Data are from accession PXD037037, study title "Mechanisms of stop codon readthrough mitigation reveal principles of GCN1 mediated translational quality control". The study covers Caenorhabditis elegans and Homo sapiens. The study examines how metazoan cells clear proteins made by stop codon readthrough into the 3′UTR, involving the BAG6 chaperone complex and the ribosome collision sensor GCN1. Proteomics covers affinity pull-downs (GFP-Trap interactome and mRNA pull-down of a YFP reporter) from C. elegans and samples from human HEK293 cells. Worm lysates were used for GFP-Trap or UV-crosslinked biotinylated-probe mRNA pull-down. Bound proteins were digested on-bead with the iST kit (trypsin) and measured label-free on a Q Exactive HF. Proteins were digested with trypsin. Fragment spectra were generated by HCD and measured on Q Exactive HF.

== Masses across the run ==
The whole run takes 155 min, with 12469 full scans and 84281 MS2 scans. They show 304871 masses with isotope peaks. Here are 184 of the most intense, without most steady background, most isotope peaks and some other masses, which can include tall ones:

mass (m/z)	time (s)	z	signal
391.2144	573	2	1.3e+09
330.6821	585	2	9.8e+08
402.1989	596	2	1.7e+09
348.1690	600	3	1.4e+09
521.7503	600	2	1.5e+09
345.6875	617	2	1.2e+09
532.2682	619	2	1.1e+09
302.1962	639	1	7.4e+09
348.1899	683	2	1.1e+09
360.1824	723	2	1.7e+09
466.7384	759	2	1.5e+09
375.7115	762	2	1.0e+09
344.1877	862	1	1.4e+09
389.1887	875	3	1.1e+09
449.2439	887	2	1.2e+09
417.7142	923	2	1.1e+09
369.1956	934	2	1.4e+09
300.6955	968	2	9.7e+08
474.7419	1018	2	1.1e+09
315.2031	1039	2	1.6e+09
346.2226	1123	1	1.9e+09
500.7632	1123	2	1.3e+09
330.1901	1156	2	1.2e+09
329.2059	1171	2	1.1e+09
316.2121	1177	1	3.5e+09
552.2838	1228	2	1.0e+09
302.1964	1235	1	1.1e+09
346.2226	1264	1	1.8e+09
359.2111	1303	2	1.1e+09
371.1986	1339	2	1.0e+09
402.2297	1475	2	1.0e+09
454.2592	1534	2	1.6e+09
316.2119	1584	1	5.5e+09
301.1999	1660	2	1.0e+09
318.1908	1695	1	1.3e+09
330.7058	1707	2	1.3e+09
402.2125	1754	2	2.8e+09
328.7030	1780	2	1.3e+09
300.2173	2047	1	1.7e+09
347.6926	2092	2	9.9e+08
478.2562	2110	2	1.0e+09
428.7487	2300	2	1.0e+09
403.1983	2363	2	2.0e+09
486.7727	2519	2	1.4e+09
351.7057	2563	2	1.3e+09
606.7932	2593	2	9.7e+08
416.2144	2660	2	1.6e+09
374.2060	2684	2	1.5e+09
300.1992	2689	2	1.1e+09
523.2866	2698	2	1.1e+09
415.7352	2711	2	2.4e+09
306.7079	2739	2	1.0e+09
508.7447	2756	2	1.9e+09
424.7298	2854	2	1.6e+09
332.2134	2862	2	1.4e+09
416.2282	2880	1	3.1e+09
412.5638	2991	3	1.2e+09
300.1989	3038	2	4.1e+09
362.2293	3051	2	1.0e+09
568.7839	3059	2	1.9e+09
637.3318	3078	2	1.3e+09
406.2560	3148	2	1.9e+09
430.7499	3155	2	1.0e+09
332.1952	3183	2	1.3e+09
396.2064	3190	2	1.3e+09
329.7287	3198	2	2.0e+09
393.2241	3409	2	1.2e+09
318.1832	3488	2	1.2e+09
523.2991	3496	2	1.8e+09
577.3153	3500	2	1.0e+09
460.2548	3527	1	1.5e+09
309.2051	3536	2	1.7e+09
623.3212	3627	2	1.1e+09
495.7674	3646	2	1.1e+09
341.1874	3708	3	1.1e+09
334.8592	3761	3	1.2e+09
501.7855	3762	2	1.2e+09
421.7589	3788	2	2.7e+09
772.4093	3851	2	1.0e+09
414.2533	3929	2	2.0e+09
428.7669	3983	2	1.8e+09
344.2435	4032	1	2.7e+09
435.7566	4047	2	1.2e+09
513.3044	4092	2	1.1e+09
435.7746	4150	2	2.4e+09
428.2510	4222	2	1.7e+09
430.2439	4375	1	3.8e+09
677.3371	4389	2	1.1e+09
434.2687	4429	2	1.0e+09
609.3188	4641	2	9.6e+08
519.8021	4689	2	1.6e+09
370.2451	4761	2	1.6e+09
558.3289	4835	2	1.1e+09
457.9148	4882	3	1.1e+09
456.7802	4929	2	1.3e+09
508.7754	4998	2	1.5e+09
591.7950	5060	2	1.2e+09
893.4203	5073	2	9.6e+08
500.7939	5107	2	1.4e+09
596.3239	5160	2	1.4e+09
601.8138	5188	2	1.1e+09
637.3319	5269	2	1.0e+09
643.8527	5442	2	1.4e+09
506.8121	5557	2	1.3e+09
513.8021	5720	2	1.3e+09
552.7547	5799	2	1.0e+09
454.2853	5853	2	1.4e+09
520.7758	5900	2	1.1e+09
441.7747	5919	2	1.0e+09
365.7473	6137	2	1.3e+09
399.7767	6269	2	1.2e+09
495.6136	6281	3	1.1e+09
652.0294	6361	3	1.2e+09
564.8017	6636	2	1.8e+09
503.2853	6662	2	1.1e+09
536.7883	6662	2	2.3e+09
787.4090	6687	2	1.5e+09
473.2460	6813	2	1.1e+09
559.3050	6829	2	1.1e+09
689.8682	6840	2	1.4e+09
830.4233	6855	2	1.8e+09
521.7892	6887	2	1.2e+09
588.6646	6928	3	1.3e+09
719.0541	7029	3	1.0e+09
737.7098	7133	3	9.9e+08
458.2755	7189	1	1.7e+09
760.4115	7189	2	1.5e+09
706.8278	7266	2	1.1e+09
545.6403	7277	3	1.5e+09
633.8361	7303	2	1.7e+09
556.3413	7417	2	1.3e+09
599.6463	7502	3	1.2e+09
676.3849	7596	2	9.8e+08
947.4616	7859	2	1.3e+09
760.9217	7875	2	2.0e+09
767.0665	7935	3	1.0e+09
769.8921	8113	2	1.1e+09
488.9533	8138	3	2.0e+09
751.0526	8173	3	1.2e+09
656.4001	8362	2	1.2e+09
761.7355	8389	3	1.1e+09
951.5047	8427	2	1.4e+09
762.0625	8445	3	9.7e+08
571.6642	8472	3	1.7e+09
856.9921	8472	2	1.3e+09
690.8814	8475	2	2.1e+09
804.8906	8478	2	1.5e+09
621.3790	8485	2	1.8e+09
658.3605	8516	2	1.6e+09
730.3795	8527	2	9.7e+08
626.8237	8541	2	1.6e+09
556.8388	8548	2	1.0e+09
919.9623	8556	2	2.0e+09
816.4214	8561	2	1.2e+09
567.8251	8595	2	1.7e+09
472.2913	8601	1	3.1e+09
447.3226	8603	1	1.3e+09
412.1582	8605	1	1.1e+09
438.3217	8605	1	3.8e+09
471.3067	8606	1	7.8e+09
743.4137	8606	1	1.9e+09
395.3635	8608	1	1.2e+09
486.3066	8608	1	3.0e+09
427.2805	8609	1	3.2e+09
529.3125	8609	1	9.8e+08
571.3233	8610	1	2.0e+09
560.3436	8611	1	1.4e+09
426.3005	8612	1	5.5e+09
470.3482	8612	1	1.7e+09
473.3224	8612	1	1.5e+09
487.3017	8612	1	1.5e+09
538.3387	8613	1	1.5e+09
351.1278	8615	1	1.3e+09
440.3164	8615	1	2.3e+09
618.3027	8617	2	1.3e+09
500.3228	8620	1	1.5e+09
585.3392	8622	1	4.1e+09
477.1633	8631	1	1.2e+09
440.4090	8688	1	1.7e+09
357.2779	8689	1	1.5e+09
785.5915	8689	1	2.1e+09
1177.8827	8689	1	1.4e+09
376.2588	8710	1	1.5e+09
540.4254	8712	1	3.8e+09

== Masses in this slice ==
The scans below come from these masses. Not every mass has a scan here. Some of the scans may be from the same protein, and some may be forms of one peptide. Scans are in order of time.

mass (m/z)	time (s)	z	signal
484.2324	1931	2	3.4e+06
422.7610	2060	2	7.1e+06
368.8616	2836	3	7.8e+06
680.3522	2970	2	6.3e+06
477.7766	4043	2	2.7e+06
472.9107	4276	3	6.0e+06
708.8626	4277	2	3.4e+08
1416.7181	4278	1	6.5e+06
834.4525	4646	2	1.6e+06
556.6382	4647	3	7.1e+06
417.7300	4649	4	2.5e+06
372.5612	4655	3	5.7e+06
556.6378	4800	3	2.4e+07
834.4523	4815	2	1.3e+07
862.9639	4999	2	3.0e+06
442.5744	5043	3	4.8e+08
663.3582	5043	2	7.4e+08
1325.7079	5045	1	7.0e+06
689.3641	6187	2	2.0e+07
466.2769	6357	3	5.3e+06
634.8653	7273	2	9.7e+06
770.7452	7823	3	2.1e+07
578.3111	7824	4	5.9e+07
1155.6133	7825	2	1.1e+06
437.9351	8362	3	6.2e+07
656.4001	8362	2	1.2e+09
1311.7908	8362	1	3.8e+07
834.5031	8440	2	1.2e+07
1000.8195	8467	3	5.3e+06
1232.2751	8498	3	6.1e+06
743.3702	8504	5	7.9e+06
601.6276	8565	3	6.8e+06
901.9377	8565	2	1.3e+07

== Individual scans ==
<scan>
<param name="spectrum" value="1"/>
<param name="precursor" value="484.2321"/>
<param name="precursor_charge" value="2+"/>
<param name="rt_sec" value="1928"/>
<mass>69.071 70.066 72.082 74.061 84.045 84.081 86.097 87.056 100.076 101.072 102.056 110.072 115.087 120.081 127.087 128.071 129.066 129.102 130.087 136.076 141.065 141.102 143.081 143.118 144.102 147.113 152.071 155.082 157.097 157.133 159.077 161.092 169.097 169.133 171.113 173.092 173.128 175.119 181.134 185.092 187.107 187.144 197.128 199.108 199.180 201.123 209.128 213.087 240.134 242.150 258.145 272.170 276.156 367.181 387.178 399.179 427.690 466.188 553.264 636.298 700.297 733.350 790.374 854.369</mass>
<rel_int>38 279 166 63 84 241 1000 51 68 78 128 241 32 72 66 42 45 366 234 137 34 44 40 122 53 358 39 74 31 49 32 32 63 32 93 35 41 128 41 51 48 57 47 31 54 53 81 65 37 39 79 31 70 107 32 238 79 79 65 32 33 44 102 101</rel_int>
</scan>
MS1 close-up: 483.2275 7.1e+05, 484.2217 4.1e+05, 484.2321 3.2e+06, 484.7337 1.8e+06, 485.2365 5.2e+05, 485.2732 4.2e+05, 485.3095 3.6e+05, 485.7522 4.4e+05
Suggested sequence: IGPM(ox)NYEK
ID confidence: 0.99
Close rivals: none
Source protein: Large ribosomal subunit protein mL41 (mrpl-41, P90993)
Peak labels:
- 147.113: y1
- 276.156: y2
- 553.264: y4
- 700.297: y5
- 399.179: y6^2
- 854.369: y7
- 427.690: y7^2
- 171.113: b2
- 129.102: y1-18
- 130.087: y1-17
- 258.145: y2-18
- 636.298: y5-64
- 733.350: y6-64
- 367.181: y6-64^2
- 790.374: y7-64
- 143.118: a2
- 127.087: int. GP-28
- 155.082: int. GP
- 70.066: imm P
- 84.045: imm E-18
- 84.081: imm K-17
- 86.097: imm L/I
- 87.056: imm N
- 102.056: imm E
- 136.076: imm Y

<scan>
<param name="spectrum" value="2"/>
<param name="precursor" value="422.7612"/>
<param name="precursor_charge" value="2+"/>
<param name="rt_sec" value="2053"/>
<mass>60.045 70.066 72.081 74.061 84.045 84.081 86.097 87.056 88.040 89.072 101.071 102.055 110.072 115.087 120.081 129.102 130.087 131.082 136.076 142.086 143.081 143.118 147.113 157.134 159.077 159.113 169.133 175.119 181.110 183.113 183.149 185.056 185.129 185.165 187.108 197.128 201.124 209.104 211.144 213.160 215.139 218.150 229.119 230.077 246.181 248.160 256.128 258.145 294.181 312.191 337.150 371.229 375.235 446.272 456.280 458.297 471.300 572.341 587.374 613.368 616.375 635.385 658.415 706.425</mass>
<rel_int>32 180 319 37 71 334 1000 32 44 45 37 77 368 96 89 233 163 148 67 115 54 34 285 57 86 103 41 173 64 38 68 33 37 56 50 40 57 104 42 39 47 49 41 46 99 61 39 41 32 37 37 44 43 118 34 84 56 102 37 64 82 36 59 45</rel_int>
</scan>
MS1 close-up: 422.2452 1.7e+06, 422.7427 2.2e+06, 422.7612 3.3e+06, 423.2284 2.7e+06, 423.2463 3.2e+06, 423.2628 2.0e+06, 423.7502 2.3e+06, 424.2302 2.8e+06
Suggested sequence: K(cm)ALVEVK
ID confidence: 0.75
Close rivals: none
Source protein: Large ribosomal subunit protein eL27 (rpl-27, P91914) (or a close relative), if the peptide is right
Peak labels:
- 147.113: y1
- 246.181: y2
- 587.374: y5
- 658.415: y6
- 258.145: b2
- 371.229: b3
- 129.102: y1-18
- 130.087: y1-17
- 456.280: y4-18
- 159.113: a1
- 72.081: imm V
- 84.045: imm E-18
- 84.081: imm K-17
- 86.097: imm L/I
- 102.055: imm E

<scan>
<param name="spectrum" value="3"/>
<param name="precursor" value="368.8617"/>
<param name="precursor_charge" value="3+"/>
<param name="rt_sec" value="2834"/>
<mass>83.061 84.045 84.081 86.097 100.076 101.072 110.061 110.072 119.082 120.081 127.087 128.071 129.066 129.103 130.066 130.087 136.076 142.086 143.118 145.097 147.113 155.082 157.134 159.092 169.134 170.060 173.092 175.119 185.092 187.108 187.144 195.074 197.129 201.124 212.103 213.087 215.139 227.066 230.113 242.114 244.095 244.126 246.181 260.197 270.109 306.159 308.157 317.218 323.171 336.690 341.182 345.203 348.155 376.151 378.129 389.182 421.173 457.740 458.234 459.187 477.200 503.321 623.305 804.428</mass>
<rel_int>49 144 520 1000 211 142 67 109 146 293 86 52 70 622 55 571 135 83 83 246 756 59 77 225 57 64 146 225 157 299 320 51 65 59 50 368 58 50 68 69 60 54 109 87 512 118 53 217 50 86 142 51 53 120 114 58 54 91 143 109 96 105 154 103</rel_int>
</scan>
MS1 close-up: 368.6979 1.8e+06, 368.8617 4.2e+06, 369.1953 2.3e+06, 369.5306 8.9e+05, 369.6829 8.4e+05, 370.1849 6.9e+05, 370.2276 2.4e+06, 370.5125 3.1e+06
Suggested sequence: ATQDWK(cm)GLK
ID confidence: 0.75
Close rivals: none
Source protein: Large ribosomal subunit protein uL11 (rpl-12, P61866), if the peptide is right
Peak labels:
- 147.113: y1
- 260.197: y2
- 317.218: y3
- 503.321: y4
- 345.203: y5^2
- 804.428: y6
- 173.092: b2
- 129.103: y1-18
- 130.087: y1-17
- 336.690: y5-17^2
- 457.740: y7-18^2
- 458.234: y7-17^2
- 155.082: b2-18
- 145.097: a2
- 84.045: imm Q-17
- 84.081: imm K-17
- 86.097: imm L/I
- 101.072: imm Q
- 159.092: imm W

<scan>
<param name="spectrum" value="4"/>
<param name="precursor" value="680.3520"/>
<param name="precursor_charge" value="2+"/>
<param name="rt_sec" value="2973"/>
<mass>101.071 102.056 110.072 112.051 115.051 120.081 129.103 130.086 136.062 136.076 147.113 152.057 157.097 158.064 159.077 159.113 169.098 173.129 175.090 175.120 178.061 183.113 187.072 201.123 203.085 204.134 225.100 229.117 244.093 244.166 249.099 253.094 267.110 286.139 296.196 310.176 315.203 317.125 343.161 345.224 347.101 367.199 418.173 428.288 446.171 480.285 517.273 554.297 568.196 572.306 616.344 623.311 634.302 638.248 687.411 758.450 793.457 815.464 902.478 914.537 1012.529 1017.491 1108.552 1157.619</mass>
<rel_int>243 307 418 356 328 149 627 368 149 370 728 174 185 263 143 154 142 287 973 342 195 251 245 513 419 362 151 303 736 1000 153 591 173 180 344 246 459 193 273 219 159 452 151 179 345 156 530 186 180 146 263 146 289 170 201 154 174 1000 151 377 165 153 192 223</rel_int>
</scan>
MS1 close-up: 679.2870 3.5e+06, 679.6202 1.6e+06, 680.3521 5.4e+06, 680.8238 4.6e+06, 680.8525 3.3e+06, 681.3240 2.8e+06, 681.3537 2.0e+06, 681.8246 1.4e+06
Suggested sequence: CVGGEVGATSALAPK
ID confidence: 0.99
Close rivals: none
Source protein: Large ribosomal subunit protein uL11 (rpl-12, P61866)
Peak labels:
- 147.113: y1
- 244.166: y2
- 315.203: y3
- 428.288: y4
- 687.411: y7
- 758.450: y8
- 815.464: y9
- 914.537: y10
- 1157.619: y13
- 203.085: b2
- 317.125: b4
- 446.171: b5
- 129.103: y1-18
- 130.086: y1-17
- 175.090: a2
- 418.173: a5
- 244.093: int. GGE
- 286.139: int. GEV
- 343.161: int. VGGE
- 102.056: imm E

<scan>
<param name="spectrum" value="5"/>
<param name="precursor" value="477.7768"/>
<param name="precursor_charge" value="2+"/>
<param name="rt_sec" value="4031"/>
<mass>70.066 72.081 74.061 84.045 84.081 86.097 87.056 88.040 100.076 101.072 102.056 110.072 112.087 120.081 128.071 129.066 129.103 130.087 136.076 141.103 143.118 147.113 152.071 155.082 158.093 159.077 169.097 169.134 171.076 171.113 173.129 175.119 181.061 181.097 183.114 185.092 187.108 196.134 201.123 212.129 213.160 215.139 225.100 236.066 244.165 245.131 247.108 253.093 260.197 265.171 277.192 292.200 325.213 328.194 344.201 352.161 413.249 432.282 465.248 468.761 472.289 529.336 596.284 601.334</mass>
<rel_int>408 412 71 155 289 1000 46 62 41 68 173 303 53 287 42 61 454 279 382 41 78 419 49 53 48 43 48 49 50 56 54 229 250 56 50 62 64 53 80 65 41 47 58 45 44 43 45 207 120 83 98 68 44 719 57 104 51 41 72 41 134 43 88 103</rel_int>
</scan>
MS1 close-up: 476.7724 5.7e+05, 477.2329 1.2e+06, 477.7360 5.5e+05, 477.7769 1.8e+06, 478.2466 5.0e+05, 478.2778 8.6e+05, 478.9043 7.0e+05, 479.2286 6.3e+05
Suggested sequence: DHVIMVIK
ID confidence: 0.99
Close rivals: none
Source protein: Dynein light chain roadblock (dyrb-1, Q22752)
Peak labels:
- 147.113: y1
- 260.197: y2
- 253.093: b2
- 352.161: b3
- 465.248: b4
- 596.284: b5
- 129.103: y1-18
- 130.087: y1-17
- 88.040: a1
- 225.100: a2
- 344.201: int. VIM
- 72.081: imm V
- 84.081: imm K-17
- 86.097: imm L/I
- 110.072: imm H

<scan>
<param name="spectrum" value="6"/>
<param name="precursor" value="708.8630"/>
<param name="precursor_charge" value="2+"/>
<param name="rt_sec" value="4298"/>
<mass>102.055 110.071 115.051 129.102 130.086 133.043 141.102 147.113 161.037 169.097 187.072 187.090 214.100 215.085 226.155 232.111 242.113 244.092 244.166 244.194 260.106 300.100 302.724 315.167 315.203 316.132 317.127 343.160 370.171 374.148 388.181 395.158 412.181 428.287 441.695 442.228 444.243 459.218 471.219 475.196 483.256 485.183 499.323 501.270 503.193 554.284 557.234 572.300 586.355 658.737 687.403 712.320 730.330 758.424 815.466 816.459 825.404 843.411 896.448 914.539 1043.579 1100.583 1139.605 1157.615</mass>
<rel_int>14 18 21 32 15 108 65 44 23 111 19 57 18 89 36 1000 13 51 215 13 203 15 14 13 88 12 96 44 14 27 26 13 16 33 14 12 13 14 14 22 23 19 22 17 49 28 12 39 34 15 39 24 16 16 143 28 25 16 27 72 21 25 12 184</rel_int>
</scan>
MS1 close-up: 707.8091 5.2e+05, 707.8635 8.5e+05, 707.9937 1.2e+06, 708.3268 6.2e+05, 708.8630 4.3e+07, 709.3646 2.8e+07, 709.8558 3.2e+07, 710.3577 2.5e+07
Against scan 4, the neutral mass is about 57.02 Da heavier. Recurring here: that scan's y1, y2, y3, y4, y7, y9, y10 and y13. Shifted by that mass: scan 4's b2 to 260.106, b4 to 374.148, b5 to 503.193.
Suggested sequence: C(cam)VGGEVGATSALAPK
ID confidence: 0.99
Close rivals: none
Source protein: Large ribosomal subunit protein uL11 (rpl-12, P61866)
Peak labels:
- 147.113: y1
- 244.166: y2
- 315.203: y3
- 428.287: y4
- 499.323: y5
- 586.355: y6
- 687.403: y7
- 815.466: y9
- 914.539: y10
- 1043.579: y11
- 1157.615: y13
- 260.106: b2
- 317.127: b3
- 374.148: b4
- 503.193: b5
- 129.102: y1-18
- 130.086: y1-17
- 226.155: y2-18
- 1139.605: y13-18
- 485.183: b5-18
- 133.043: a1
- 232.111: a2
- 475.196: a5
- 115.051: int. GG
- 141.102: int. AP-28
- 169.097: int. AP
- 187.072: int. GE
- 244.092: int. GGE
- 343.160: int. VGGE
- 102.055: imm E

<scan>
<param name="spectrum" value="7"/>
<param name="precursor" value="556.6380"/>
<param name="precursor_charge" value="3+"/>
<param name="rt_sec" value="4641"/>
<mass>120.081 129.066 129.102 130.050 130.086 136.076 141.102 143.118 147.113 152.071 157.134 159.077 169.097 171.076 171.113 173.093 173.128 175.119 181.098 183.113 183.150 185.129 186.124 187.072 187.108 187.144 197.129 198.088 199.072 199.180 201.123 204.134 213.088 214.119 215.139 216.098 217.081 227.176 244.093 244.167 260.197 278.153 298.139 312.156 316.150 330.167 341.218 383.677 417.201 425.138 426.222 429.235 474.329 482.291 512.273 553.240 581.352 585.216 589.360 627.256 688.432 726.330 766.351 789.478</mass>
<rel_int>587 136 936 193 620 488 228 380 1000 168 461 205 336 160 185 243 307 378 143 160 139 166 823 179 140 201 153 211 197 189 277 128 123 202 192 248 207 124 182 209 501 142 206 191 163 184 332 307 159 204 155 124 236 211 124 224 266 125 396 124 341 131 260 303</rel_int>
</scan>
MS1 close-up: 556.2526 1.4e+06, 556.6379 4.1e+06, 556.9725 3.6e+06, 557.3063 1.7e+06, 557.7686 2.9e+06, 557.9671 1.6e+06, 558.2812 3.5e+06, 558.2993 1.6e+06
Suggested sequence: NVKHN(deam)GDLTVDTIIK
ID confidence: 0.85
Close rivals: N(deam)VKHNGDLTVDTIIK (prob. 0.05)
The doubt is over which residue is modified.
Source protein: Large ribosomal subunit protein uL11 (rpl-12, P61866)
Peak labels (top candidate):
- 147.113: y1
- 260.197: y2
- 187.144: y3^2
- 474.329: y4
- 589.360: y5
- 688.432: y6
- 789.478: y7
- 214.119: b2
- 766.351: b7
- 383.677: b7^2
- 129.102: y1-18
- 130.086: y1-17
- 186.124: a2
- 298.139: int. TVD-18
- 312.156: int. DLT-18
- 316.150: int. TVD
- 330.167: int. DLT
- 417.201: int. TVDT
- 429.235: int. DLTV

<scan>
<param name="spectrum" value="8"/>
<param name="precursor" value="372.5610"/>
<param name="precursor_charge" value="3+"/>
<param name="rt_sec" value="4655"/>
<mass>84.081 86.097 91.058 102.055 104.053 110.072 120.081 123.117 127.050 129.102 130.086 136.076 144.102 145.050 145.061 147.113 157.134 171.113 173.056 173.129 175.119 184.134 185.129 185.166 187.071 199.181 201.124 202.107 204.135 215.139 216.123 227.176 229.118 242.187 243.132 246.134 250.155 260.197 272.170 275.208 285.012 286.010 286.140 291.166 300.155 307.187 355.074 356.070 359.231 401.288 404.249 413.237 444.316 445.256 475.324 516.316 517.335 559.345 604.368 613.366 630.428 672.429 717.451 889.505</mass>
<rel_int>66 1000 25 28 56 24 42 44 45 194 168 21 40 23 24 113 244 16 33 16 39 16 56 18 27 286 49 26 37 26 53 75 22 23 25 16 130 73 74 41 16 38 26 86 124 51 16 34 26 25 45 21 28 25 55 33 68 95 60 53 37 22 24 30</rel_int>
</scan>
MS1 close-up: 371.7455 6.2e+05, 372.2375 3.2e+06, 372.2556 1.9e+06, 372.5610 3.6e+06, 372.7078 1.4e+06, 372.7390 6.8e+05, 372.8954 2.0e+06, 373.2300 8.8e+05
Suggested sequence: LIGDLESLKK
ID confidence: 0.99
Close rivals: none
Source protein: cGMP-dependent protein kinase egl-4 (egl-4, O76360)
Peak labels:
- 147.113: y1
- 275.208: y2
- 475.324: y4
- 604.368: y5
- 717.451: y6
- 359.231: y6^2
- 889.505: y8
- 445.256: y8^2
- 227.176: b2
- 129.102: y1-18
- 130.086: y1-17
- 199.181: a2
- 145.061: int. GD-28
- 171.113: int. IG
- 173.056: int. GD
- 173.129: int. SL-28
- 201.124: int. SL
- 215.139: int. LE-28
- 229.118: int. DL
- 242.187: int. LK
- 243.132: int. LE
- 286.140: int. IGD
- 84.081: imm K-17
- 86.097: imm L/I
- 102.055: imm E

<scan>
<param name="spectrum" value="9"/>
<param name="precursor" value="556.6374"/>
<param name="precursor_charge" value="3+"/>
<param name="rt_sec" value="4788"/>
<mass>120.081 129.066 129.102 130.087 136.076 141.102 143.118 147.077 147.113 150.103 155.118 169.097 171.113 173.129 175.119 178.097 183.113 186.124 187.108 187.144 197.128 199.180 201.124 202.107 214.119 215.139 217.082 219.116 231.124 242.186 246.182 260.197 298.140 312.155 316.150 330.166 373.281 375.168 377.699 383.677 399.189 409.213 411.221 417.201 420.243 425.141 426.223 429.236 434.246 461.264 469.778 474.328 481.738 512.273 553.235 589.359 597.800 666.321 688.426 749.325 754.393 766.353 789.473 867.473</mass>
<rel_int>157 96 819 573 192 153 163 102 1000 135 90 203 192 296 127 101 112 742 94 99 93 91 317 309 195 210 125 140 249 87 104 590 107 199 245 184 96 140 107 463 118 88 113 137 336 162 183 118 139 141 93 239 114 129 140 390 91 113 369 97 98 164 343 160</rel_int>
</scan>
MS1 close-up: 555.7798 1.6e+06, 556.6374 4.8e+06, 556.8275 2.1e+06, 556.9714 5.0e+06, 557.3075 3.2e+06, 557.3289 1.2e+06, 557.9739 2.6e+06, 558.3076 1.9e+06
The same precursor as scan 7, but 2 min later. The peaks in common include scan 7's b7^2, y1, y2, y3^2, y4, y5, y6 and y7.
Suggested sequence: NVKHN(deam)GDLTVDTIIK
ID confidence: 0.95
Close rivals: none
Source protein: Large ribosomal subunit protein uL11 (rpl-12, P61866)
Peak labels:
- 147.113: y1
- 260.197: y2
- 373.281: y3
- 187.144: y3^2
- 474.328: y4
- 589.359: y5
- 688.426: y6
- 789.473: y7
- 214.119: b2
- 766.353: b7
- 383.677: b7^2
- 129.102: y1-18
- 130.087: y1-17
- 242.186: y2-18
- 461.264: b4-18
- 749.325: b7-17
- 375.168: b7-17^2
- 481.738: b9-18^2
- 186.124: a2
- 173.129: int. TV-28
- 183.113: int. TV-18
- 197.128: int. LT-18
- 201.124: int. TV
- 215.139: int. LT
- 217.082: int. DT
- 298.140: int. TVD-18
- 312.155: int. DLT-18
- 316.150: int. TVD
- 330.166: int. DLT
- 417.201: int. TVDT
- 425.141: int. HN(deam)GD
- 429.236: int. DLTV

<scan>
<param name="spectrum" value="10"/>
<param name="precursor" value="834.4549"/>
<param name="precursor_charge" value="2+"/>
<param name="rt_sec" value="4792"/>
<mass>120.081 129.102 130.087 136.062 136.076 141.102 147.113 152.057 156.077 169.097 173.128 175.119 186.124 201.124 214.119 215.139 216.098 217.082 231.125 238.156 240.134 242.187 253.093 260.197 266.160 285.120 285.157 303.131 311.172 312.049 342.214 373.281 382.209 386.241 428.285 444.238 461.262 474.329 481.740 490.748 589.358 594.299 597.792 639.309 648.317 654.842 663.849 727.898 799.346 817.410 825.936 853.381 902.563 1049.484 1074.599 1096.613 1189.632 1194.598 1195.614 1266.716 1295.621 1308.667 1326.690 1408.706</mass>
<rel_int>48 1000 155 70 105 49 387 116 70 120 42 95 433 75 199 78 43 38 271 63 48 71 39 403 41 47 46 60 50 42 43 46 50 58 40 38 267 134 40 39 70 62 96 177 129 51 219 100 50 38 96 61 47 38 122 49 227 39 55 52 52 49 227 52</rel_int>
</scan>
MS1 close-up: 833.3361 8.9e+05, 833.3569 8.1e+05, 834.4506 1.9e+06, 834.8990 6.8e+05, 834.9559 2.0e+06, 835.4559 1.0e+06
Same neutral mass as scan 7, at another charge, but 3 min later. The peaks in common include that scan's b2, y1, y2, y4 and y5.
Suggested sequence: NVKHN(deam)GDLTVDTIIK
ID confidence: 0.99
Close rivals: none
Source protein: Large ribosomal subunit protein uL11 (rpl-12, P61866)
Peak labels:
- 147.113: y1
- 260.197: y2
- 373.281: y3
- 474.329: y4
- 589.358: y5
- 902.563: y8
- 1074.599: y10
- 1189.632: y11
- 1326.690: y12
- 663.849: y12^2
- 727.898: y13^2
- 214.119: b2
- 342.214: b3
- 594.299: b5
- 490.748: b9^2
- 597.792: b11^2
- 1295.621: b12
- 648.317: b12^2
- 1408.706: b13
- 129.102: y1-18
- 130.087: y1-17
- 242.187: y2-18
- 654.842: y12-18^2
- 461.262: b4-18
- 481.740: b9-18^2
- 639.309: b12-18^2
- 186.124: a2
- 825.936: precursor-17^2
- 173.128: int. TV-28
- 201.124: int. TV
- 215.139: int. LT
- 217.082: int. DT
- 253.093: int. HN(deam)
- 266.160: int. KH

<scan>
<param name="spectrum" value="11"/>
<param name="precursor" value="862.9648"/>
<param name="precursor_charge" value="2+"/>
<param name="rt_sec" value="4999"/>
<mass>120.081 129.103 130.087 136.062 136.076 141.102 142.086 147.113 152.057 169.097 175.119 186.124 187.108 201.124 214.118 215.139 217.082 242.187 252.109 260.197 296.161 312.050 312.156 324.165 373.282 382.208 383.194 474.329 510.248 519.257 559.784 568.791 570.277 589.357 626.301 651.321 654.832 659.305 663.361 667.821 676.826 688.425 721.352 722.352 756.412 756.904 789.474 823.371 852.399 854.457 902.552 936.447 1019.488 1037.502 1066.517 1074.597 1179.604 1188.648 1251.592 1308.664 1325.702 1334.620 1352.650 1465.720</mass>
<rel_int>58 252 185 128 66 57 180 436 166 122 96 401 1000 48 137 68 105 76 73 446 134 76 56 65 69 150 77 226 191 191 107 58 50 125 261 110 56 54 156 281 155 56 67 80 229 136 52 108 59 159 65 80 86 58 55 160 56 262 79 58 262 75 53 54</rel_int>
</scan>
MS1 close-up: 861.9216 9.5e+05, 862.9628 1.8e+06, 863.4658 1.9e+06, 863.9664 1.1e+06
Compared with scan 10, the neutral mass is about 57.02 Da heavier. The peaks in common include that scan's b2, y1, y2, y3, y4, y5, y8 and y10. Shifted by that mass, divided by the ion's charge: that scan's b5 to 651.321, b9^2 to 519.257, b11^2 to 626.301, b12 to 1352.650, b12^2 to 676.826.
Suggested sequence: NVK(cm)HNGDLTVDTIIK
ID confidence: 0.75
Close rivals: none
Source protein: Large ribosomal subunit protein uL11 (rpl-12, P61866), if the peptide is right
Peak labels:
- 147.113: y1
- 260.197: y2
- 373.282: y3
- 474.329: y4
- 589.357: y5
- 688.425: y6
- 789.474: y7
- 902.552: y8
- 1074.597: y10
- 1188.648: y11
- 1325.702: y12
- 663.361: y12^2
- 756.412: y13^2
- 214.118: b2
- 651.321: b5
- 823.371: b7
- 936.447: b8
- 1037.502: b9
- 519.257: b9^2
- 568.791: b10^2
- 1251.592: b11
- 626.301: b11^2
- 1352.650: b12
- 676.826: b12^2
- 1465.720: b13
- 129.103: y1-18
- 130.087: y1-17
- 242.187: y2-18
- 1308.664: y12-17
- 654.832: y12-17^2
- 382.208: b3-18
- 383.194: b3-17
- 1019.488: b9-18
- 510.248: b9-18^2
- 559.784: b10-18^2
- 1334.620: b12-18
- 667.821: b12-18^2
- 186.124: a2
- 854.457: precursor-17^2
- 201.124: int. TV
- 215.139: int. LT
- 217.082: int. DT
- 252.109: int. HN
- 324.165: int. K(cm)H

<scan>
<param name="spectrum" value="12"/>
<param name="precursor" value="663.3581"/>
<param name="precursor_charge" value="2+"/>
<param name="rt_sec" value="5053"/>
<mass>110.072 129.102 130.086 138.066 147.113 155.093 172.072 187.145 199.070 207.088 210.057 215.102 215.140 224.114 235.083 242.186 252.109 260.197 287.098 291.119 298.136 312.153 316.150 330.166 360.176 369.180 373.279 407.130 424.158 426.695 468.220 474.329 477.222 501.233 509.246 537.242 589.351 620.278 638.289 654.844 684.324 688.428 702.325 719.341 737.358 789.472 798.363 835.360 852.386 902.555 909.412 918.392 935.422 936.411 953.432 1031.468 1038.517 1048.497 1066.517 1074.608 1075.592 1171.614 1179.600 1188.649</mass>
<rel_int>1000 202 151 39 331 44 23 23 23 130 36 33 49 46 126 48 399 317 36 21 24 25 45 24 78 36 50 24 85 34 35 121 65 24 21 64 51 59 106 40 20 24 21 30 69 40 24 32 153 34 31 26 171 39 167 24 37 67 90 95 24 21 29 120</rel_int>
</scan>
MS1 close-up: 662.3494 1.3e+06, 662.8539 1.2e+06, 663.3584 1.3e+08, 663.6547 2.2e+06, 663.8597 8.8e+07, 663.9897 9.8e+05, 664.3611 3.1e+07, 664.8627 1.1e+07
Against scan 9, the neutral mass is about 342.19 Da lighter. The peaks in common include scan 9's y1, y2, y3, y4, y5, y6 and y7. Shifted by that mass: scan 9's b7 to 424.158 (b4 here).
Suggested sequence: HNGDLTVDTIIK
ID confidence: 0.99
Close rivals: none
Source protein: Large ribosomal subunit protein uL11 (rpl-12, P61866)
Peak labels:
- 147.113: y1
- 260.197: y2
- 373.279: y3
- 474.329: y4
- 589.351: y5
- 688.428: y6
- 789.472: y7
- 902.555: y8
- 1074.608: y10
- 1188.649: y11
- 252.109: b2
- 424.158: b4
- 537.242: b5
- 638.289: b6
- 737.358: b7
- 369.180: b7^2
- 852.386: b8
- 426.695: b8^2
- 953.432: b9
- 477.222: b9^2
- 1066.517: b10
- 1179.600: b11
- 129.102: y1-18
- 130.086: y1-17
- 242.186: y2-18
- 1171.614: y11-17
- 235.083: b2-17
- 291.119: b3-18
- 407.130: b4-17
- 620.278: b6-18
- 719.341: b7-18
- 360.176: b7-18^2
- 835.360: b8-17
- 935.422: b9-18
- 936.411: b9-17
- 1048.497: b10-18
- 224.114: a2
- 509.246: a5
- 1038.517: a10
- 654.844: precursor-17^2
- 172.072: int. NG
- 187.145: int. LT-28
- 215.102: int. VD
- 215.140: int. LT
- 287.098: int. NGD
- 312.153: int. DLT-18
- 316.150: int. TVD
- 330.166: int. DLT
- 110.072: imm H

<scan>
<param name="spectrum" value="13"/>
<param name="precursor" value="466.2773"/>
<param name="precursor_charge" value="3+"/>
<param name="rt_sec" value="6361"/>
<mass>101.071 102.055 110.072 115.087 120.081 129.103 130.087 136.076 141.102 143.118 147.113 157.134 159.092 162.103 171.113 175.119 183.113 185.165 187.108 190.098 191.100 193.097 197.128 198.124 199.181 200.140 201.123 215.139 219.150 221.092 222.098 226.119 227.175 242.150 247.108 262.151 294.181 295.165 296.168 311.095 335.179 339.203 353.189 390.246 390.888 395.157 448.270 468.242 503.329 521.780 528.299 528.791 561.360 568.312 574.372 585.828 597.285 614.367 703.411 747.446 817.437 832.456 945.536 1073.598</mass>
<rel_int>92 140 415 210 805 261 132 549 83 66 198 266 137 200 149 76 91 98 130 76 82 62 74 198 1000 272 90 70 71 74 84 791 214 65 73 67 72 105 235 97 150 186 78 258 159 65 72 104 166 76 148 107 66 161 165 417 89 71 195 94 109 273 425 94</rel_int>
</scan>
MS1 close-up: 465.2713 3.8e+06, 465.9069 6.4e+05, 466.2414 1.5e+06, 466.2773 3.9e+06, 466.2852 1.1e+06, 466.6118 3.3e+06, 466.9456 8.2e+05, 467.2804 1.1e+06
Suggested sequence: LIPQLEEAISRK
ID confidence: 0.99
Close rivals: none
Source protein: cGMP-dependent protein kinase egl-4 (egl-4, O76360)
Peak labels:
- 147.113: y1
- 390.246: y3
- 503.329: y4
- 574.372: y5
- 703.411: y6
- 832.456: y7
- 945.536: y8
- 1073.598: y9
- 585.828: y10^2
- 390.888: y10^3
- 227.175: b2
- 129.103: y1-18
- 130.087: y1-17
- 528.299: y9-18^2
- 528.791: y9-17^2
- 199.181: a2
- 339.203: int. IPQ
- 468.242: int. PQLE
- 597.285: int. PQLEE
- 101.071: imm Q
- 102.055: imm E

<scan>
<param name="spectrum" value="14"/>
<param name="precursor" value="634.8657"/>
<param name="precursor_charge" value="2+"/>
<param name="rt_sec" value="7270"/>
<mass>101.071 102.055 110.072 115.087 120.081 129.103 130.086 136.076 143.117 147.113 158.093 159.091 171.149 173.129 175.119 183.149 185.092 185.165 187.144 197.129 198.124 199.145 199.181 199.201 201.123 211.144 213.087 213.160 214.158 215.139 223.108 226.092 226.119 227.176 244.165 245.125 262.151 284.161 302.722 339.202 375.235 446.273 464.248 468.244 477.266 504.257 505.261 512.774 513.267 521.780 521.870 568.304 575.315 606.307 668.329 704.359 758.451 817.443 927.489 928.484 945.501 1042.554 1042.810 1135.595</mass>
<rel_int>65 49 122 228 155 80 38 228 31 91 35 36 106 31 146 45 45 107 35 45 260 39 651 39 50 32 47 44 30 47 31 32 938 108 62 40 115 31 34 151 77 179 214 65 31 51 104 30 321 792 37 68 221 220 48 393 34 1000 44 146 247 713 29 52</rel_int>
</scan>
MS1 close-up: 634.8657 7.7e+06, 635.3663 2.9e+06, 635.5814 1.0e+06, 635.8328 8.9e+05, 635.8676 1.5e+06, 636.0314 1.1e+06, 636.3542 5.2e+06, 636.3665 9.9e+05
Relative to scan 13, this peptide measures about 128.09 Da lighter. The peaks in common include scan 13's b2. Shifted by that mass: scan 13's y3 to 262.151 (y2 here), y4 to 375.235 (y3 here), y5 to 446.273 (y4 here), y6 to 575.315 (y5 here), y7 to 704.359 (y6 here).
Suggested sequence: LIPQLEEAISR
ID confidence: 0.99
Close rivals: none
Source protein: cGMP-dependent protein kinase egl-4 (egl-4, O76360)
Peak labels:
- 175.119: y1
- 262.151: y2
- 375.235: y3
- 446.273: y4
- 575.315: y5
- 704.359: y6
- 817.443: y7
- 945.501: y8
- 1042.554: y9
- 521.780: y9^2
- 227.176: b2
- 158.093: y1-17
- 245.125: y2-17
- 927.489: y8-18
- 464.248: y8-18^2
- 512.774: y9-18^2
- 513.267: y9-17^2
- 199.181: a2
- 173.129: int. IS-28
- 183.149: int. IP-28
- 198.124: int. PQ-28
- 201.123: int. IS
- 211.144: int. IP
- 226.119: int. PQ
- 339.202: int. IPQ
- 468.244: int. PQLE
- 668.329: int. PQLEEA
- 101.071: imm Q
- 102.055: imm E

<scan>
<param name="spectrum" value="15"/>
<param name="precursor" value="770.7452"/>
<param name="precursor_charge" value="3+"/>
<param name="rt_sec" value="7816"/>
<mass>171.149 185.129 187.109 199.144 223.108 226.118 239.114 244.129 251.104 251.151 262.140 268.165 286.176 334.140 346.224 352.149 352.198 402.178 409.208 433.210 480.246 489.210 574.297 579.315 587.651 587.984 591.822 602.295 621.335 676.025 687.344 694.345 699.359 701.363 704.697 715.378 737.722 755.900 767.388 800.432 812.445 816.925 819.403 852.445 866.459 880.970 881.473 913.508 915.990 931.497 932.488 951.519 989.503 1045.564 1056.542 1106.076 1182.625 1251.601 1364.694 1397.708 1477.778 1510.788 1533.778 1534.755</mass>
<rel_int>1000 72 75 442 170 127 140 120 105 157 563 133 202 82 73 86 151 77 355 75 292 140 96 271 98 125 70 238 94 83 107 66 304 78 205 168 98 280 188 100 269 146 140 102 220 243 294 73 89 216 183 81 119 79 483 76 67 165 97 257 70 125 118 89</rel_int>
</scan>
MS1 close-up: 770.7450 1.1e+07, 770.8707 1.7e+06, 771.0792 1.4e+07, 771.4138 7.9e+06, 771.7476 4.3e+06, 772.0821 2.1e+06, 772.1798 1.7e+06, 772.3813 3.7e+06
Suggested sequence: VVSYTHLLPTRYSVDVAFDK
ID confidence: 0.99
Close rivals: none
Source protein: Large ribosomal subunit protein eL27 (rpl-27, P91914)
Peak labels:
- 262.140: y2
- 409.208: y3
- 480.246: y4
- 579.315: y5
- 694.345: y6
- 1397.708: y12
- 699.359: y12^2
- 1510.788: y13
- 755.900: y13^2
- 812.445: y14^2
- 880.970: y15^2
- 931.497: y16^2
- 1056.542: y18^2
- 704.697: y18^3
- 1106.076: y19^2
- 737.722: y19^3
- 199.144: b2
- 286.176: b3
- 687.344: b6
- 800.432: b7
- 913.508: b8
- 866.459: b15^2
- 915.990: b16^2
- 951.519: b17^2
- 244.129: y2-18
- 268.165: b3-18
- 171.149: a2
- 187.109: int. VS
- 223.108: int. SY-28
- 239.114: int. TH
- 251.104: int. SY
- 251.151: int. HL
- 334.140: int. AFD
- 352.149: int. SYT
- 352.198: int. THL
- 402.178: int. YTH
- 433.210: int. DVAF
- 489.210: int. SYTH
- 881.473: y15^2 iso1

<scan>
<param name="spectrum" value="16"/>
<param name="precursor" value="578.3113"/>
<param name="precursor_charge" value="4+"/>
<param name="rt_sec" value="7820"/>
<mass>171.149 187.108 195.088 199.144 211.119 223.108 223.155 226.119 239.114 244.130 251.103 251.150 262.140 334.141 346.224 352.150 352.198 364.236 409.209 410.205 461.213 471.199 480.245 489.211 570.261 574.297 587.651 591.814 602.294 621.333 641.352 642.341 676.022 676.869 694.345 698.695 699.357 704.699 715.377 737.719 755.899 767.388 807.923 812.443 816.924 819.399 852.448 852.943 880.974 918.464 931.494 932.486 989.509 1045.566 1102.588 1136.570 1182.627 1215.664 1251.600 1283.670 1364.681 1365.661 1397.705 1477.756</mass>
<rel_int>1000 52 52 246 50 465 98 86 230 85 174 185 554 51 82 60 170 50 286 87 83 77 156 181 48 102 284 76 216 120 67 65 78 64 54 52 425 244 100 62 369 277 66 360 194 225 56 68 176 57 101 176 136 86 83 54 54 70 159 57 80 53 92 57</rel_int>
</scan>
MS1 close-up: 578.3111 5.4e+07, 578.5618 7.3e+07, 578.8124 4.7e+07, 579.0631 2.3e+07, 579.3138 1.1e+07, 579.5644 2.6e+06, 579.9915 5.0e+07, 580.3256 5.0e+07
Same neutral mass as scan 15, at another charge and at about the same time. Recurring here: scan 15's y12, y12^2, y13^2, y14^2, y15^2, y16^2, y18^3 and y19^3.
Suggested sequence: VVSYTHLLPTRYSVDVAFDK
ID confidence: 0.99
Close rivals: none
Source protein: Large ribosomal subunit protein eL27 (rpl-27, P91914)
Peak labels:
- 262.140: y2
- 409.209: y3
- 480.245: y4
- 694.345: y6
- 1397.705: y12
- 699.357: y12^2
- 755.899: y13^2
- 812.443: y14^2
- 880.974: y15^2
- 587.651: y15^3
- 931.494: y16^2
- 621.333: y16^3
- 704.699: y18^3
- 737.719: y19^3
- 199.144: b2
- 244.130: y2-18
- 171.149: a2
- 187.108: int. VS
- 211.119: int. TH-28
- 223.108: int. SY-28
- 223.155: int. HL-28
- 239.114: int. TH
- 251.103: int. SY
- 251.150: int. HL
- 334.141: int. AFD
- 352.150: int. SYT
- 352.198: int. THL
- 364.236: int. HLL
- 489.211: int. SYTH

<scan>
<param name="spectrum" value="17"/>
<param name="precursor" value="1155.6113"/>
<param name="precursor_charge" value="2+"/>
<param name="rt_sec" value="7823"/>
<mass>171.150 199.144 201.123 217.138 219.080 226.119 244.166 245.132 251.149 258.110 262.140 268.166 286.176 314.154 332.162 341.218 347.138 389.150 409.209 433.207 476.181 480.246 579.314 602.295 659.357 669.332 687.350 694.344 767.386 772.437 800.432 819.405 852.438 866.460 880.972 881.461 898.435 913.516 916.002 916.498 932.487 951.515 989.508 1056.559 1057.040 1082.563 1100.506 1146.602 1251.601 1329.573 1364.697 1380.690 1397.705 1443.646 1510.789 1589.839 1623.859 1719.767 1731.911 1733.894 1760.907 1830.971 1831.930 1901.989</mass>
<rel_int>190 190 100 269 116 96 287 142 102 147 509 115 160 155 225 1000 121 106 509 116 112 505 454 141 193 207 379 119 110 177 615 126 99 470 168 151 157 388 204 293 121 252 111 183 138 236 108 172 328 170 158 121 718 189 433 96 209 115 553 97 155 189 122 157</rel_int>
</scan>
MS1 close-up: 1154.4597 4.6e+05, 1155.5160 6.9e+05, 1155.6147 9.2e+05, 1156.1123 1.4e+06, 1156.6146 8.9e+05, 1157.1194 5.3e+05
The same neutral mass as scan 15, in a different charge state and at about the same time. The peaks in common include scan 15's y3, y4, y5, y6, y12, y13, y15^2 and y18^2.
Suggested sequence: VVSYTHLLPTRYSVDVAFDK
ID confidence: 0.99
Close rivals: none
Source protein: Large ribosomal subunit protein eL27 (rpl-27, P91914)
Peak labels:
- 262.140: y2
- 409.209: y3
- 480.246: y4
- 579.314: y5
- 694.344: y6
- 1397.705: y12
- 1510.789: y13
- 1623.859: y14
- 880.972: y15^2
- 1056.559: y18^2
- 199.144: b2
- 286.176: b3
- 687.350: b6
- 800.432: b7
- 913.516: b8
- 1731.911: b15
- 866.460: b15^2
- 1830.971: b16
- 916.002: b16^2
- 1901.989: b17
- 951.515: b17^2
- 1082.563: b19^2
- 1380.690: y12-17
- 268.166: b3-18
- 669.332: b6-18
- 171.150: a2
- 659.357: a6
- 772.437: a7
- 1146.602: precursor-18^2
- 251.149: int. HL
- 433.207: int. DVAF
- 916.498: b16^2 iso1
Probable second peptide in the scan: MISMQEFLNDSDNQNSNPPK (2+), giving y2 244.166, b2 245.132, b3 332.162, y3 341.218, y8 898.435, y10 1100.506, y12 1329.573

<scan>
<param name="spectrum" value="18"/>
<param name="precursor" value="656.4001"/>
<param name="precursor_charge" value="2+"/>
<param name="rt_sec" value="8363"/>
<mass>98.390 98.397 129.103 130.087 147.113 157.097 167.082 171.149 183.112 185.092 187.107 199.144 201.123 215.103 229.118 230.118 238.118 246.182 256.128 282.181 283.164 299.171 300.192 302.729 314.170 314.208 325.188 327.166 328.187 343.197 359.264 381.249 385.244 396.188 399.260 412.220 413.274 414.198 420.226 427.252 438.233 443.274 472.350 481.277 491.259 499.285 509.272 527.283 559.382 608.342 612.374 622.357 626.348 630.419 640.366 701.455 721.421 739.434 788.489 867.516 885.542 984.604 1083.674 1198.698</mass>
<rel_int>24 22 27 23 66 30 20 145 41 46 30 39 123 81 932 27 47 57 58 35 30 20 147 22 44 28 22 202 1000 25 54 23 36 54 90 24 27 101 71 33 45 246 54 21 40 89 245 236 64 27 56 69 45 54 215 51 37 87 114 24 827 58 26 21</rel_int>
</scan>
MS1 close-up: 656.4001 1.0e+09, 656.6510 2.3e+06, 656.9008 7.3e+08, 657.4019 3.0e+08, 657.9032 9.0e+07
Suggested sequence: IDVVPSAASLIVK
ID confidence: 0.99
Close rivals: none
Source protein: Large ribosomal subunit protein uL11 (rpl-12, P61866)
Peak labels:
- 147.113: y1
- 246.182: y2
- 359.264: y3
- 472.350: y4
- 559.382: y5
- 630.419: y6
- 701.455: y7
- 788.489: y8
- 885.542: y9
- 443.274: y9^2
- 984.604: y10
- 1083.674: y11
- 1198.698: y12
- 229.118: b2
- 328.187: b3
- 427.252: b4
- 129.103: y1-18
- 130.087: y1-17
- 201.123: a2
- 300.192: a3
- 399.260: a4
- 157.097: int. PS-28
- 167.082: int. PS-18
- 171.149: int. VV-28
- 185.092: int. PS
- 187.107: int. DV-28
- 199.144: int. VV
- 215.103: int. DV
- 238.118: int. PSA-18
- 256.128: int. PSA
- 314.170: int. DVV
- 314.208: int. SLI
- 327.166: int. PSAA
- 343.197: int. AASL
- 385.244: int. ASLI
- 413.274: int. SLIV
- 414.198: int. PSAAS
- 527.283: int. PSAASL

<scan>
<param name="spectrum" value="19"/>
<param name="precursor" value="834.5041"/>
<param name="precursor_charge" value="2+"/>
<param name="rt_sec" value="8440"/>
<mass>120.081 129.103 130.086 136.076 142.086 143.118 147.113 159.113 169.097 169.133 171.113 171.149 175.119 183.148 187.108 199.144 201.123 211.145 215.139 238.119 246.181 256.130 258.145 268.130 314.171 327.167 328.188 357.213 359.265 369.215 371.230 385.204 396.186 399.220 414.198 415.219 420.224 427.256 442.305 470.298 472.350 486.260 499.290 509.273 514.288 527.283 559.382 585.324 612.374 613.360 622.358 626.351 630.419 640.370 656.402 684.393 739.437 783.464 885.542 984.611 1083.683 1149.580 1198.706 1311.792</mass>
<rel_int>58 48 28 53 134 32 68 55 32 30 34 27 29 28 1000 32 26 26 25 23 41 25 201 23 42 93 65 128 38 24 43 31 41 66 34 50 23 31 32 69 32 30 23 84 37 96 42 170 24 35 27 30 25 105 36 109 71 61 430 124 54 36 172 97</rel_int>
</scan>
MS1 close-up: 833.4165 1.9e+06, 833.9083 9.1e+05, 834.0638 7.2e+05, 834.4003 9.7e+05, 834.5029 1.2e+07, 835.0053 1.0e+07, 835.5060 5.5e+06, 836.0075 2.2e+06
Relative to scan 18, the neutral mass is about 356.21 Da heavier. The peaks in common include that scan's y3, y4, y5, y6, y9, y10, y11 and y12. Shifted by that mass: scan 18's b2 to 585.324 (b5 here), b3 to 684.393 (b6 here), b4 to 783.464 (b7 here).
Suggested sequence: VAK(cm)IDVVPSAASLIVK
ID confidence: 0.75
Close rivals: none
Source protein: Large ribosomal subunit protein uL11 (rpl-12, P61866), if the peptide is right
Peak labels:
- 147.113: y1
- 246.181: y2
- 359.265: y3
- 472.350: y4
- 559.382: y5
- 630.419: y6
- 885.542: y9
- 984.611: y10
- 1083.683: y11
- 1198.706: y12
- 1311.792: y13
- 656.402: y13^2
- 171.113: b2
- 357.213: b3
- 470.298: b4
- 585.324: b5
- 684.393: b6
- 783.464: b7
- 129.103: y1-18
- 130.086: y1-17
- 143.118: a2
- 442.305: a4
- 238.119: int. PSA-18
- 256.130: int. PSA
- 314.171: int. DVV
- 327.167: int. PSAA
- 328.188: int. IDV
- 371.230: int. AK(cm)I
- 414.198: int. PSAAS
- 415.219: int. K(cm)ID
- 427.256: int. IDVV
- 486.260: int. AK(cm)ID
- 514.288: int. K(cm)IDV
- 527.283: int. PSAASL

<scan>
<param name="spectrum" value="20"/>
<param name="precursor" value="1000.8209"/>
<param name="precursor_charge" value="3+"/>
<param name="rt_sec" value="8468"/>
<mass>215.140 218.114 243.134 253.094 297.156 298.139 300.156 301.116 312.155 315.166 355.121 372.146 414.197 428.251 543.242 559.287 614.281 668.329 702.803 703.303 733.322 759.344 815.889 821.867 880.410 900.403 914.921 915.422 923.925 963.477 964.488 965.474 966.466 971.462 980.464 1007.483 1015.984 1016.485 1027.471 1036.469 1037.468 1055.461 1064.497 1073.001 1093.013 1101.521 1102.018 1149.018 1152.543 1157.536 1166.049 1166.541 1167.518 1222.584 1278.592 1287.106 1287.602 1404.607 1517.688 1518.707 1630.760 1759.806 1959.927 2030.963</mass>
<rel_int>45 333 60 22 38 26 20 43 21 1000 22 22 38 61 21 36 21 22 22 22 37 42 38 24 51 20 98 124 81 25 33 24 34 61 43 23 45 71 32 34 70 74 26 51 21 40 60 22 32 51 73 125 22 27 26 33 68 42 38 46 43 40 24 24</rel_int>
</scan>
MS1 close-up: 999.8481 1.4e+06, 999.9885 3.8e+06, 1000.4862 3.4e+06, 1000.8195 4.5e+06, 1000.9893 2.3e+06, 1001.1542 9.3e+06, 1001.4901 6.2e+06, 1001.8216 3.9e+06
Suggested sequence: SVGC(cam)TIDGQHPHDIIESIANGEIEIPAQ
ID confidence: 0.99
Close rivals: none
Source protein: Large ribosomal subunit protein uL11 (rpl-12, P61866)
Peak labels:
- 218.114: y2
- 315.166: y3
- 428.251: y4
- 733.322: b7
- 1055.461: b10
- 1404.607: b13
- 702.803: b13^2
- 1517.688: b14
- 759.344: b14^2
- 1630.760: b15
- 815.889: b15^2
- 1759.806: b16
- 880.410: b16^2
- 923.925: b17^2
- 1959.927: b18
- 980.464: b18^2
- 2030.963: b19
- 1015.984: b19^2
- 1073.001: b20^2
- 1101.521: b21^2
- 1166.049: b22^2
- 1222.584: b23^2
- 1287.106: b24^2
- 297.156: y3-18
- 298.139: y3-17
- 964.488: y18-18^2
- 914.921: b17-18^2
- 915.422: b17-17^2
- 971.462: b18-18^2
- 1007.483: b19-17^2
- 1064.497: b20-17^2
- 1093.013: b21-17^2
- 1157.536: b22-17^2
- 1278.592: b24-17^2
- 1027.471: a10
- 215.140: int. TI
- 243.134: int. IE
- 253.094: int. HD
- 300.156: int. GEI
- 301.116: int. DGQ
- 414.197: int. IDGQ
- 703.303: b13^2 iso1
- 1016.485: b19^2 iso1
- 1102.018: b21^2 iso1
- 1166.541: b22^2 iso1
- 1287.602: b24^2 iso1

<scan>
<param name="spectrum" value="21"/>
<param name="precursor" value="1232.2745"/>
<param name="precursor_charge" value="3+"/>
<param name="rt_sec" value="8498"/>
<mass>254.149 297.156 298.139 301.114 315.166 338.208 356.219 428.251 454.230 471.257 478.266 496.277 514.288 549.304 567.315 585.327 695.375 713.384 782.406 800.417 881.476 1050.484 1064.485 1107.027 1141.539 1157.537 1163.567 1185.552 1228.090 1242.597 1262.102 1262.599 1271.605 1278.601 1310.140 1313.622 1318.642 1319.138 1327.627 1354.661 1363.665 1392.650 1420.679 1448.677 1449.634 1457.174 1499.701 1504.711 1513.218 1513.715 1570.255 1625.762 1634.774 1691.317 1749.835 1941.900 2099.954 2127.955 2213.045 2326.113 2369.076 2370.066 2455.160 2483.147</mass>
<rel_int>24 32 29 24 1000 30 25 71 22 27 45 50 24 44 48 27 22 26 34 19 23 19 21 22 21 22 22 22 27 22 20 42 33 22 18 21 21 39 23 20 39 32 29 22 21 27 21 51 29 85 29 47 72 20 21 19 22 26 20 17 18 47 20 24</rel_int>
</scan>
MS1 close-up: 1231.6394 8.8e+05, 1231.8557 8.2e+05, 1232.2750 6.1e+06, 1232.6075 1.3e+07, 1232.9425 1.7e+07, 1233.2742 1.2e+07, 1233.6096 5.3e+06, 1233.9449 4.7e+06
Suggested sequence: EILGTAQSVGC(cam)TID(-h2o)GQHPHDIIESIANGEIEIPAQ
ID confidence: 0.10
Close rivals: EILGTAQSVGC(cam)TIDGQHPHDIIES(-h2o)IANGEIEIPAQ (prob. 0.10); EILGTAQSVGC(cam)TIDGQHPHD(-h2o)IIESIANGEIEIPAQ (prob. 0.05)
The doubt is over which residue is modified.
Source protein: Large ribosomal subunit protein uL11 (rpl-12, P61866), if the peptide is right
Peak labels (top candidate):
- 315.166: y3
- 428.251: y4
- 356.219: b3
- 514.288: b5
- 585.327: b6
- 713.384: b7
- 800.417: b8
- 1749.835: b17
- 1513.218: b29^2
- 297.156: y3-18
- 298.139: y3-17
- 338.208: b3-18
- 496.277: b5-18
- 567.315: b6-18
- 695.375: b7-18
- 782.406: b8-18
- 881.476: b9-18
- 1262.102: b24-18^2
- 1262.599: b24-17^2
- 1318.642: b25-18^2
- 1319.138: b25-17^2
- 1354.661: b26-17^2
- 1504.711: b29-17^2
- 1625.762: b31-17^2
- 301.114: int. NGE
- 1513.715: b29^2 iso1

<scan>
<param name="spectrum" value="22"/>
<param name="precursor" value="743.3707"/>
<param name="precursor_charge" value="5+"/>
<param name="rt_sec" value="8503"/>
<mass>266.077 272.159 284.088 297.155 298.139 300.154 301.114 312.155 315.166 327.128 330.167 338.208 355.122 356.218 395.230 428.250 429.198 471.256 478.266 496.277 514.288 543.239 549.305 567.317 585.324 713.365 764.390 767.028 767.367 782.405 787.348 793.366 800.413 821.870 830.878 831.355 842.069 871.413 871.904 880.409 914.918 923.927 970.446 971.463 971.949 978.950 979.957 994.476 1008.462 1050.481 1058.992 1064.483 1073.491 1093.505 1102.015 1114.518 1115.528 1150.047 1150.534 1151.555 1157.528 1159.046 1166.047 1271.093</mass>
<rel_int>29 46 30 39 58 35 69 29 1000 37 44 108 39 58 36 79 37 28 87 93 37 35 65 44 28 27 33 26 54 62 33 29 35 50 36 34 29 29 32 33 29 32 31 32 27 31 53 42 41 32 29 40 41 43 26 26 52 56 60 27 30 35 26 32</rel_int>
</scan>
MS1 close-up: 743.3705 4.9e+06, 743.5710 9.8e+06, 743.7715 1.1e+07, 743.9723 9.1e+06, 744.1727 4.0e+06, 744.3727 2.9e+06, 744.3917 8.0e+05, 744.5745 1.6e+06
Relative to scan 20, this peptide measures about 712.38 Da heavier. Recurring here: that scan's y3 and y4. Moved by the same mass, divided by the ion's charge: that scan's b13^2 to 1058.992 (b20^2 here), b14^2 to 1115.528 (b21^2 here).
Suggested sequence: EILGTAQSVGC(cam)TIDGQHPHDIIESIANGEIEIPAQ
ID confidence: 0.60
Close rivals: none
Source protein: Large ribosomal subunit protein uL11 (rpl-12, P61866), if the peptide is right
Peak labels:
- 315.166: y3
- 428.250: y4
- 356.218: b3
- 514.288: b5
- 585.324: b6
- 800.413: b8
- 1058.992: b20^2
- 1115.528: b21^2
- 297.155: y3-18
- 298.139: y3-17
- 338.208: b3-18
- 395.230: b4-18
- 496.277: b5-18
- 567.317: b6-18
- 782.405: b8-18
- 1050.481: b20-17^2
- 272.159: int. LGT
- 300.154: int. GEI
- 301.114: int. DGQ
- 312.155: int. TID-18
- 330.167: int. TID
- 429.198: int. GEIE

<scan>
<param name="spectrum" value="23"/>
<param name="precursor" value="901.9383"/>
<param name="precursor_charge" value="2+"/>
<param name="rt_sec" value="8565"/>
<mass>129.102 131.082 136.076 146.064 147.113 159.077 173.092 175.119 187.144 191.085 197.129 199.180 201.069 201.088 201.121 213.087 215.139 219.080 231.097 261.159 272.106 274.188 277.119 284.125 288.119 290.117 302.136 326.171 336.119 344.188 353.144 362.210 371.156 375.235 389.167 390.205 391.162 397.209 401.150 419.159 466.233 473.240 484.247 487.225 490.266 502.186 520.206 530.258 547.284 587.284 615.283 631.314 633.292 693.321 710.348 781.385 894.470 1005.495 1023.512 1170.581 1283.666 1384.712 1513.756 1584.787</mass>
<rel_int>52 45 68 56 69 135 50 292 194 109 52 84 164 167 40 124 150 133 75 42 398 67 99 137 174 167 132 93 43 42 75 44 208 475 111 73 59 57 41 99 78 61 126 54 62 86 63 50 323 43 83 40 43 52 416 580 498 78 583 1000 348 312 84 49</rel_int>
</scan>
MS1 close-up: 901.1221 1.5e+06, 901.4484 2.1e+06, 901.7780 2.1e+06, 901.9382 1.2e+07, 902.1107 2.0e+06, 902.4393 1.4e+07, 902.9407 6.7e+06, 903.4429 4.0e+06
Suggested sequence: MSAETLFELAYGDTVR
ID confidence: 0.99
Close rivals: none
Source protein: Large ribosomal subunit protein mL41 (mrpl-41, P90993)
Peak labels:
- 175.119: y1
- 274.188: y2
- 375.235: y3
- 490.266: y4
- 547.284: y5
- 710.348: y6
- 781.385: y7
- 894.470: y8
- 1023.512: y9
- 1170.581: y10
- 1283.666: y11
- 1384.712: y12
- 1513.756: y13
- 1584.787: y14
- 219.080: b2
- 290.117: b3
- 419.159: b4
- 520.206: b5
- 633.292: b6
- 473.240: y4-17
- 530.258: y5-17
- 693.321: y6-17
- 1005.495: y9-18
- 201.069: b2-18
- 272.106: b3-18
- 401.150: b4-18
- 615.283: b6-18
- 191.085: a2
- 391.162: a4
- 131.082: int. SA-28
- 159.077: int. SA
- 173.092: int. AE-28
- 187.144: int. TL-28
- 197.129: int. TL-18
- 201.088: int. AE
- 213.087: int. ET-18
- 215.139: int. TL
- 231.097: int. ET
- 261.159: int. LF
- 277.119: int. FE
- 284.125: int. AET-18
- 288.119: int. SAE
- 302.136: int. AET
- 336.119: int. YGD
- 362.210: int. TLF
- 389.167: int. SAET
- 390.205: int. LFE
- 136.076: imm Y

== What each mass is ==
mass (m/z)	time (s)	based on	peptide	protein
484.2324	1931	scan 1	IGPM(ox)NYEK	mrpl-41
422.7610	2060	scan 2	K(cm)ALVEVK (uncertain)	rpl-27 (or a close relative), if the peptide is right
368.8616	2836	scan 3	ATQDWK(cm)GLK (uncertain)	rpl-12, if the peptide is right
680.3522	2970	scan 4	CVGGEVGATSALAPK	rpl-12
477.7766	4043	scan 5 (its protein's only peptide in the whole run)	DHVIMVIK	dyrb-1 (rests on one peptide)
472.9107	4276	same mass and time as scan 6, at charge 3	C(cam)VGGEVGATSALAPK	rpl-12
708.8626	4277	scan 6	C(cam)VGGEVGATSALAPK	rpl-12
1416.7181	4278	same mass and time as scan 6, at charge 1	C(cam)VGGEVGATSALAPK	rpl-12
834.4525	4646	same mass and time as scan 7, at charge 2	NVKHN(deam)GDLTVDTIIK (site uncertain)	rpl-12
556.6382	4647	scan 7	NVKHN(deam)GDLTVDTIIK (site uncertain)	rpl-12
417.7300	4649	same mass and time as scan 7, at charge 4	NVKHN(deam)GDLTVDTIIK (site uncertain)	rpl-12
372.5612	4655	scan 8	LIGDLESLKK	egl-4
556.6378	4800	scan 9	NVKHN(deam)GDLTVDTIIK	rpl-12
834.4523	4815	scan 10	NVKHN(deam)GDLTVDTIIK	rpl-12
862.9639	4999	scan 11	NVK(cm)HNGDLTVDTIIK (uncertain)	rpl-12, if the peptide is right
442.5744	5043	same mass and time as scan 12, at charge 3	HNGDLTVDTIIK	rpl-12
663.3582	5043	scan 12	HNGDLTVDTIIK	rpl-12
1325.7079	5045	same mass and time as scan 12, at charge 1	HNGDLTVDTIIK	rpl-12
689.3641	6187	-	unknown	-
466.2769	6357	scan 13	LIPQLEEAISRK	egl-4
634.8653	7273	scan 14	LIPQLEEAISR	egl-4
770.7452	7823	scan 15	VVSYTHLLPTRYSVDVAFDK	rpl-27
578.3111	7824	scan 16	VVSYTHLLPTRYSVDVAFDK	rpl-27
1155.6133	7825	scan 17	VVSYTHLLPTRYSVDVAFDK	rpl-27
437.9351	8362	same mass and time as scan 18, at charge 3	IDVVPSAASLIVK	rpl-12
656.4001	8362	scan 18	IDVVPSAASLIVK	rpl-12
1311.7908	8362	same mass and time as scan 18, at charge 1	IDVVPSAASLIVK	rpl-12
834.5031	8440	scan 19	VAK(cm)IDVVPSAASLIVK (uncertain)	rpl-12, if the peptide is right
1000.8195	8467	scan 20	SVGC(cam)TIDGQHPHDIIESIANGEIEIPAQ	rpl-12
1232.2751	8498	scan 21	EILGTAQSVGC(cam)TID(-h2o)GQHPHDIIESIANGEIEIPAQ (only a guess)	rpl-12, if the peptide is right
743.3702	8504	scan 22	EILGTAQSVGC(cam)TIDGQHPHDIIESIANGEIEIPAQ (uncertain)	rpl-12, if the peptide is right
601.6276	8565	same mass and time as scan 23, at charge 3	MSAETLFELAYGDTVR	mrpl-41
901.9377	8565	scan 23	MSAETLFELAYGDTVR	mrpl-41

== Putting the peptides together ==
- Scans 1 and 23: 2 peptides of Large ribosomal subunit protein mL41 (mrpl-41, P90993). These scans cover residues 36-43 and 154-169 of its 180 residues.
- Scans 4, 6, 7, 9, 10, 12, 18 and 20: 5 peptides of Large ribosomal subunit protein uL11 (rpl-12, P61866). These scans cover residues 17-31, 71-83, 97-111 and 138-165 of its 165 residues. Scans 3, 11, 19, 21 and 22 may belong here too.
- Scans 8, 13 and 14: 3 peptides of cGMP-dependent protein kinase egl-4 (egl-4, O76360). These scans cover residues 68-79 and 423-432 of its 780 residues.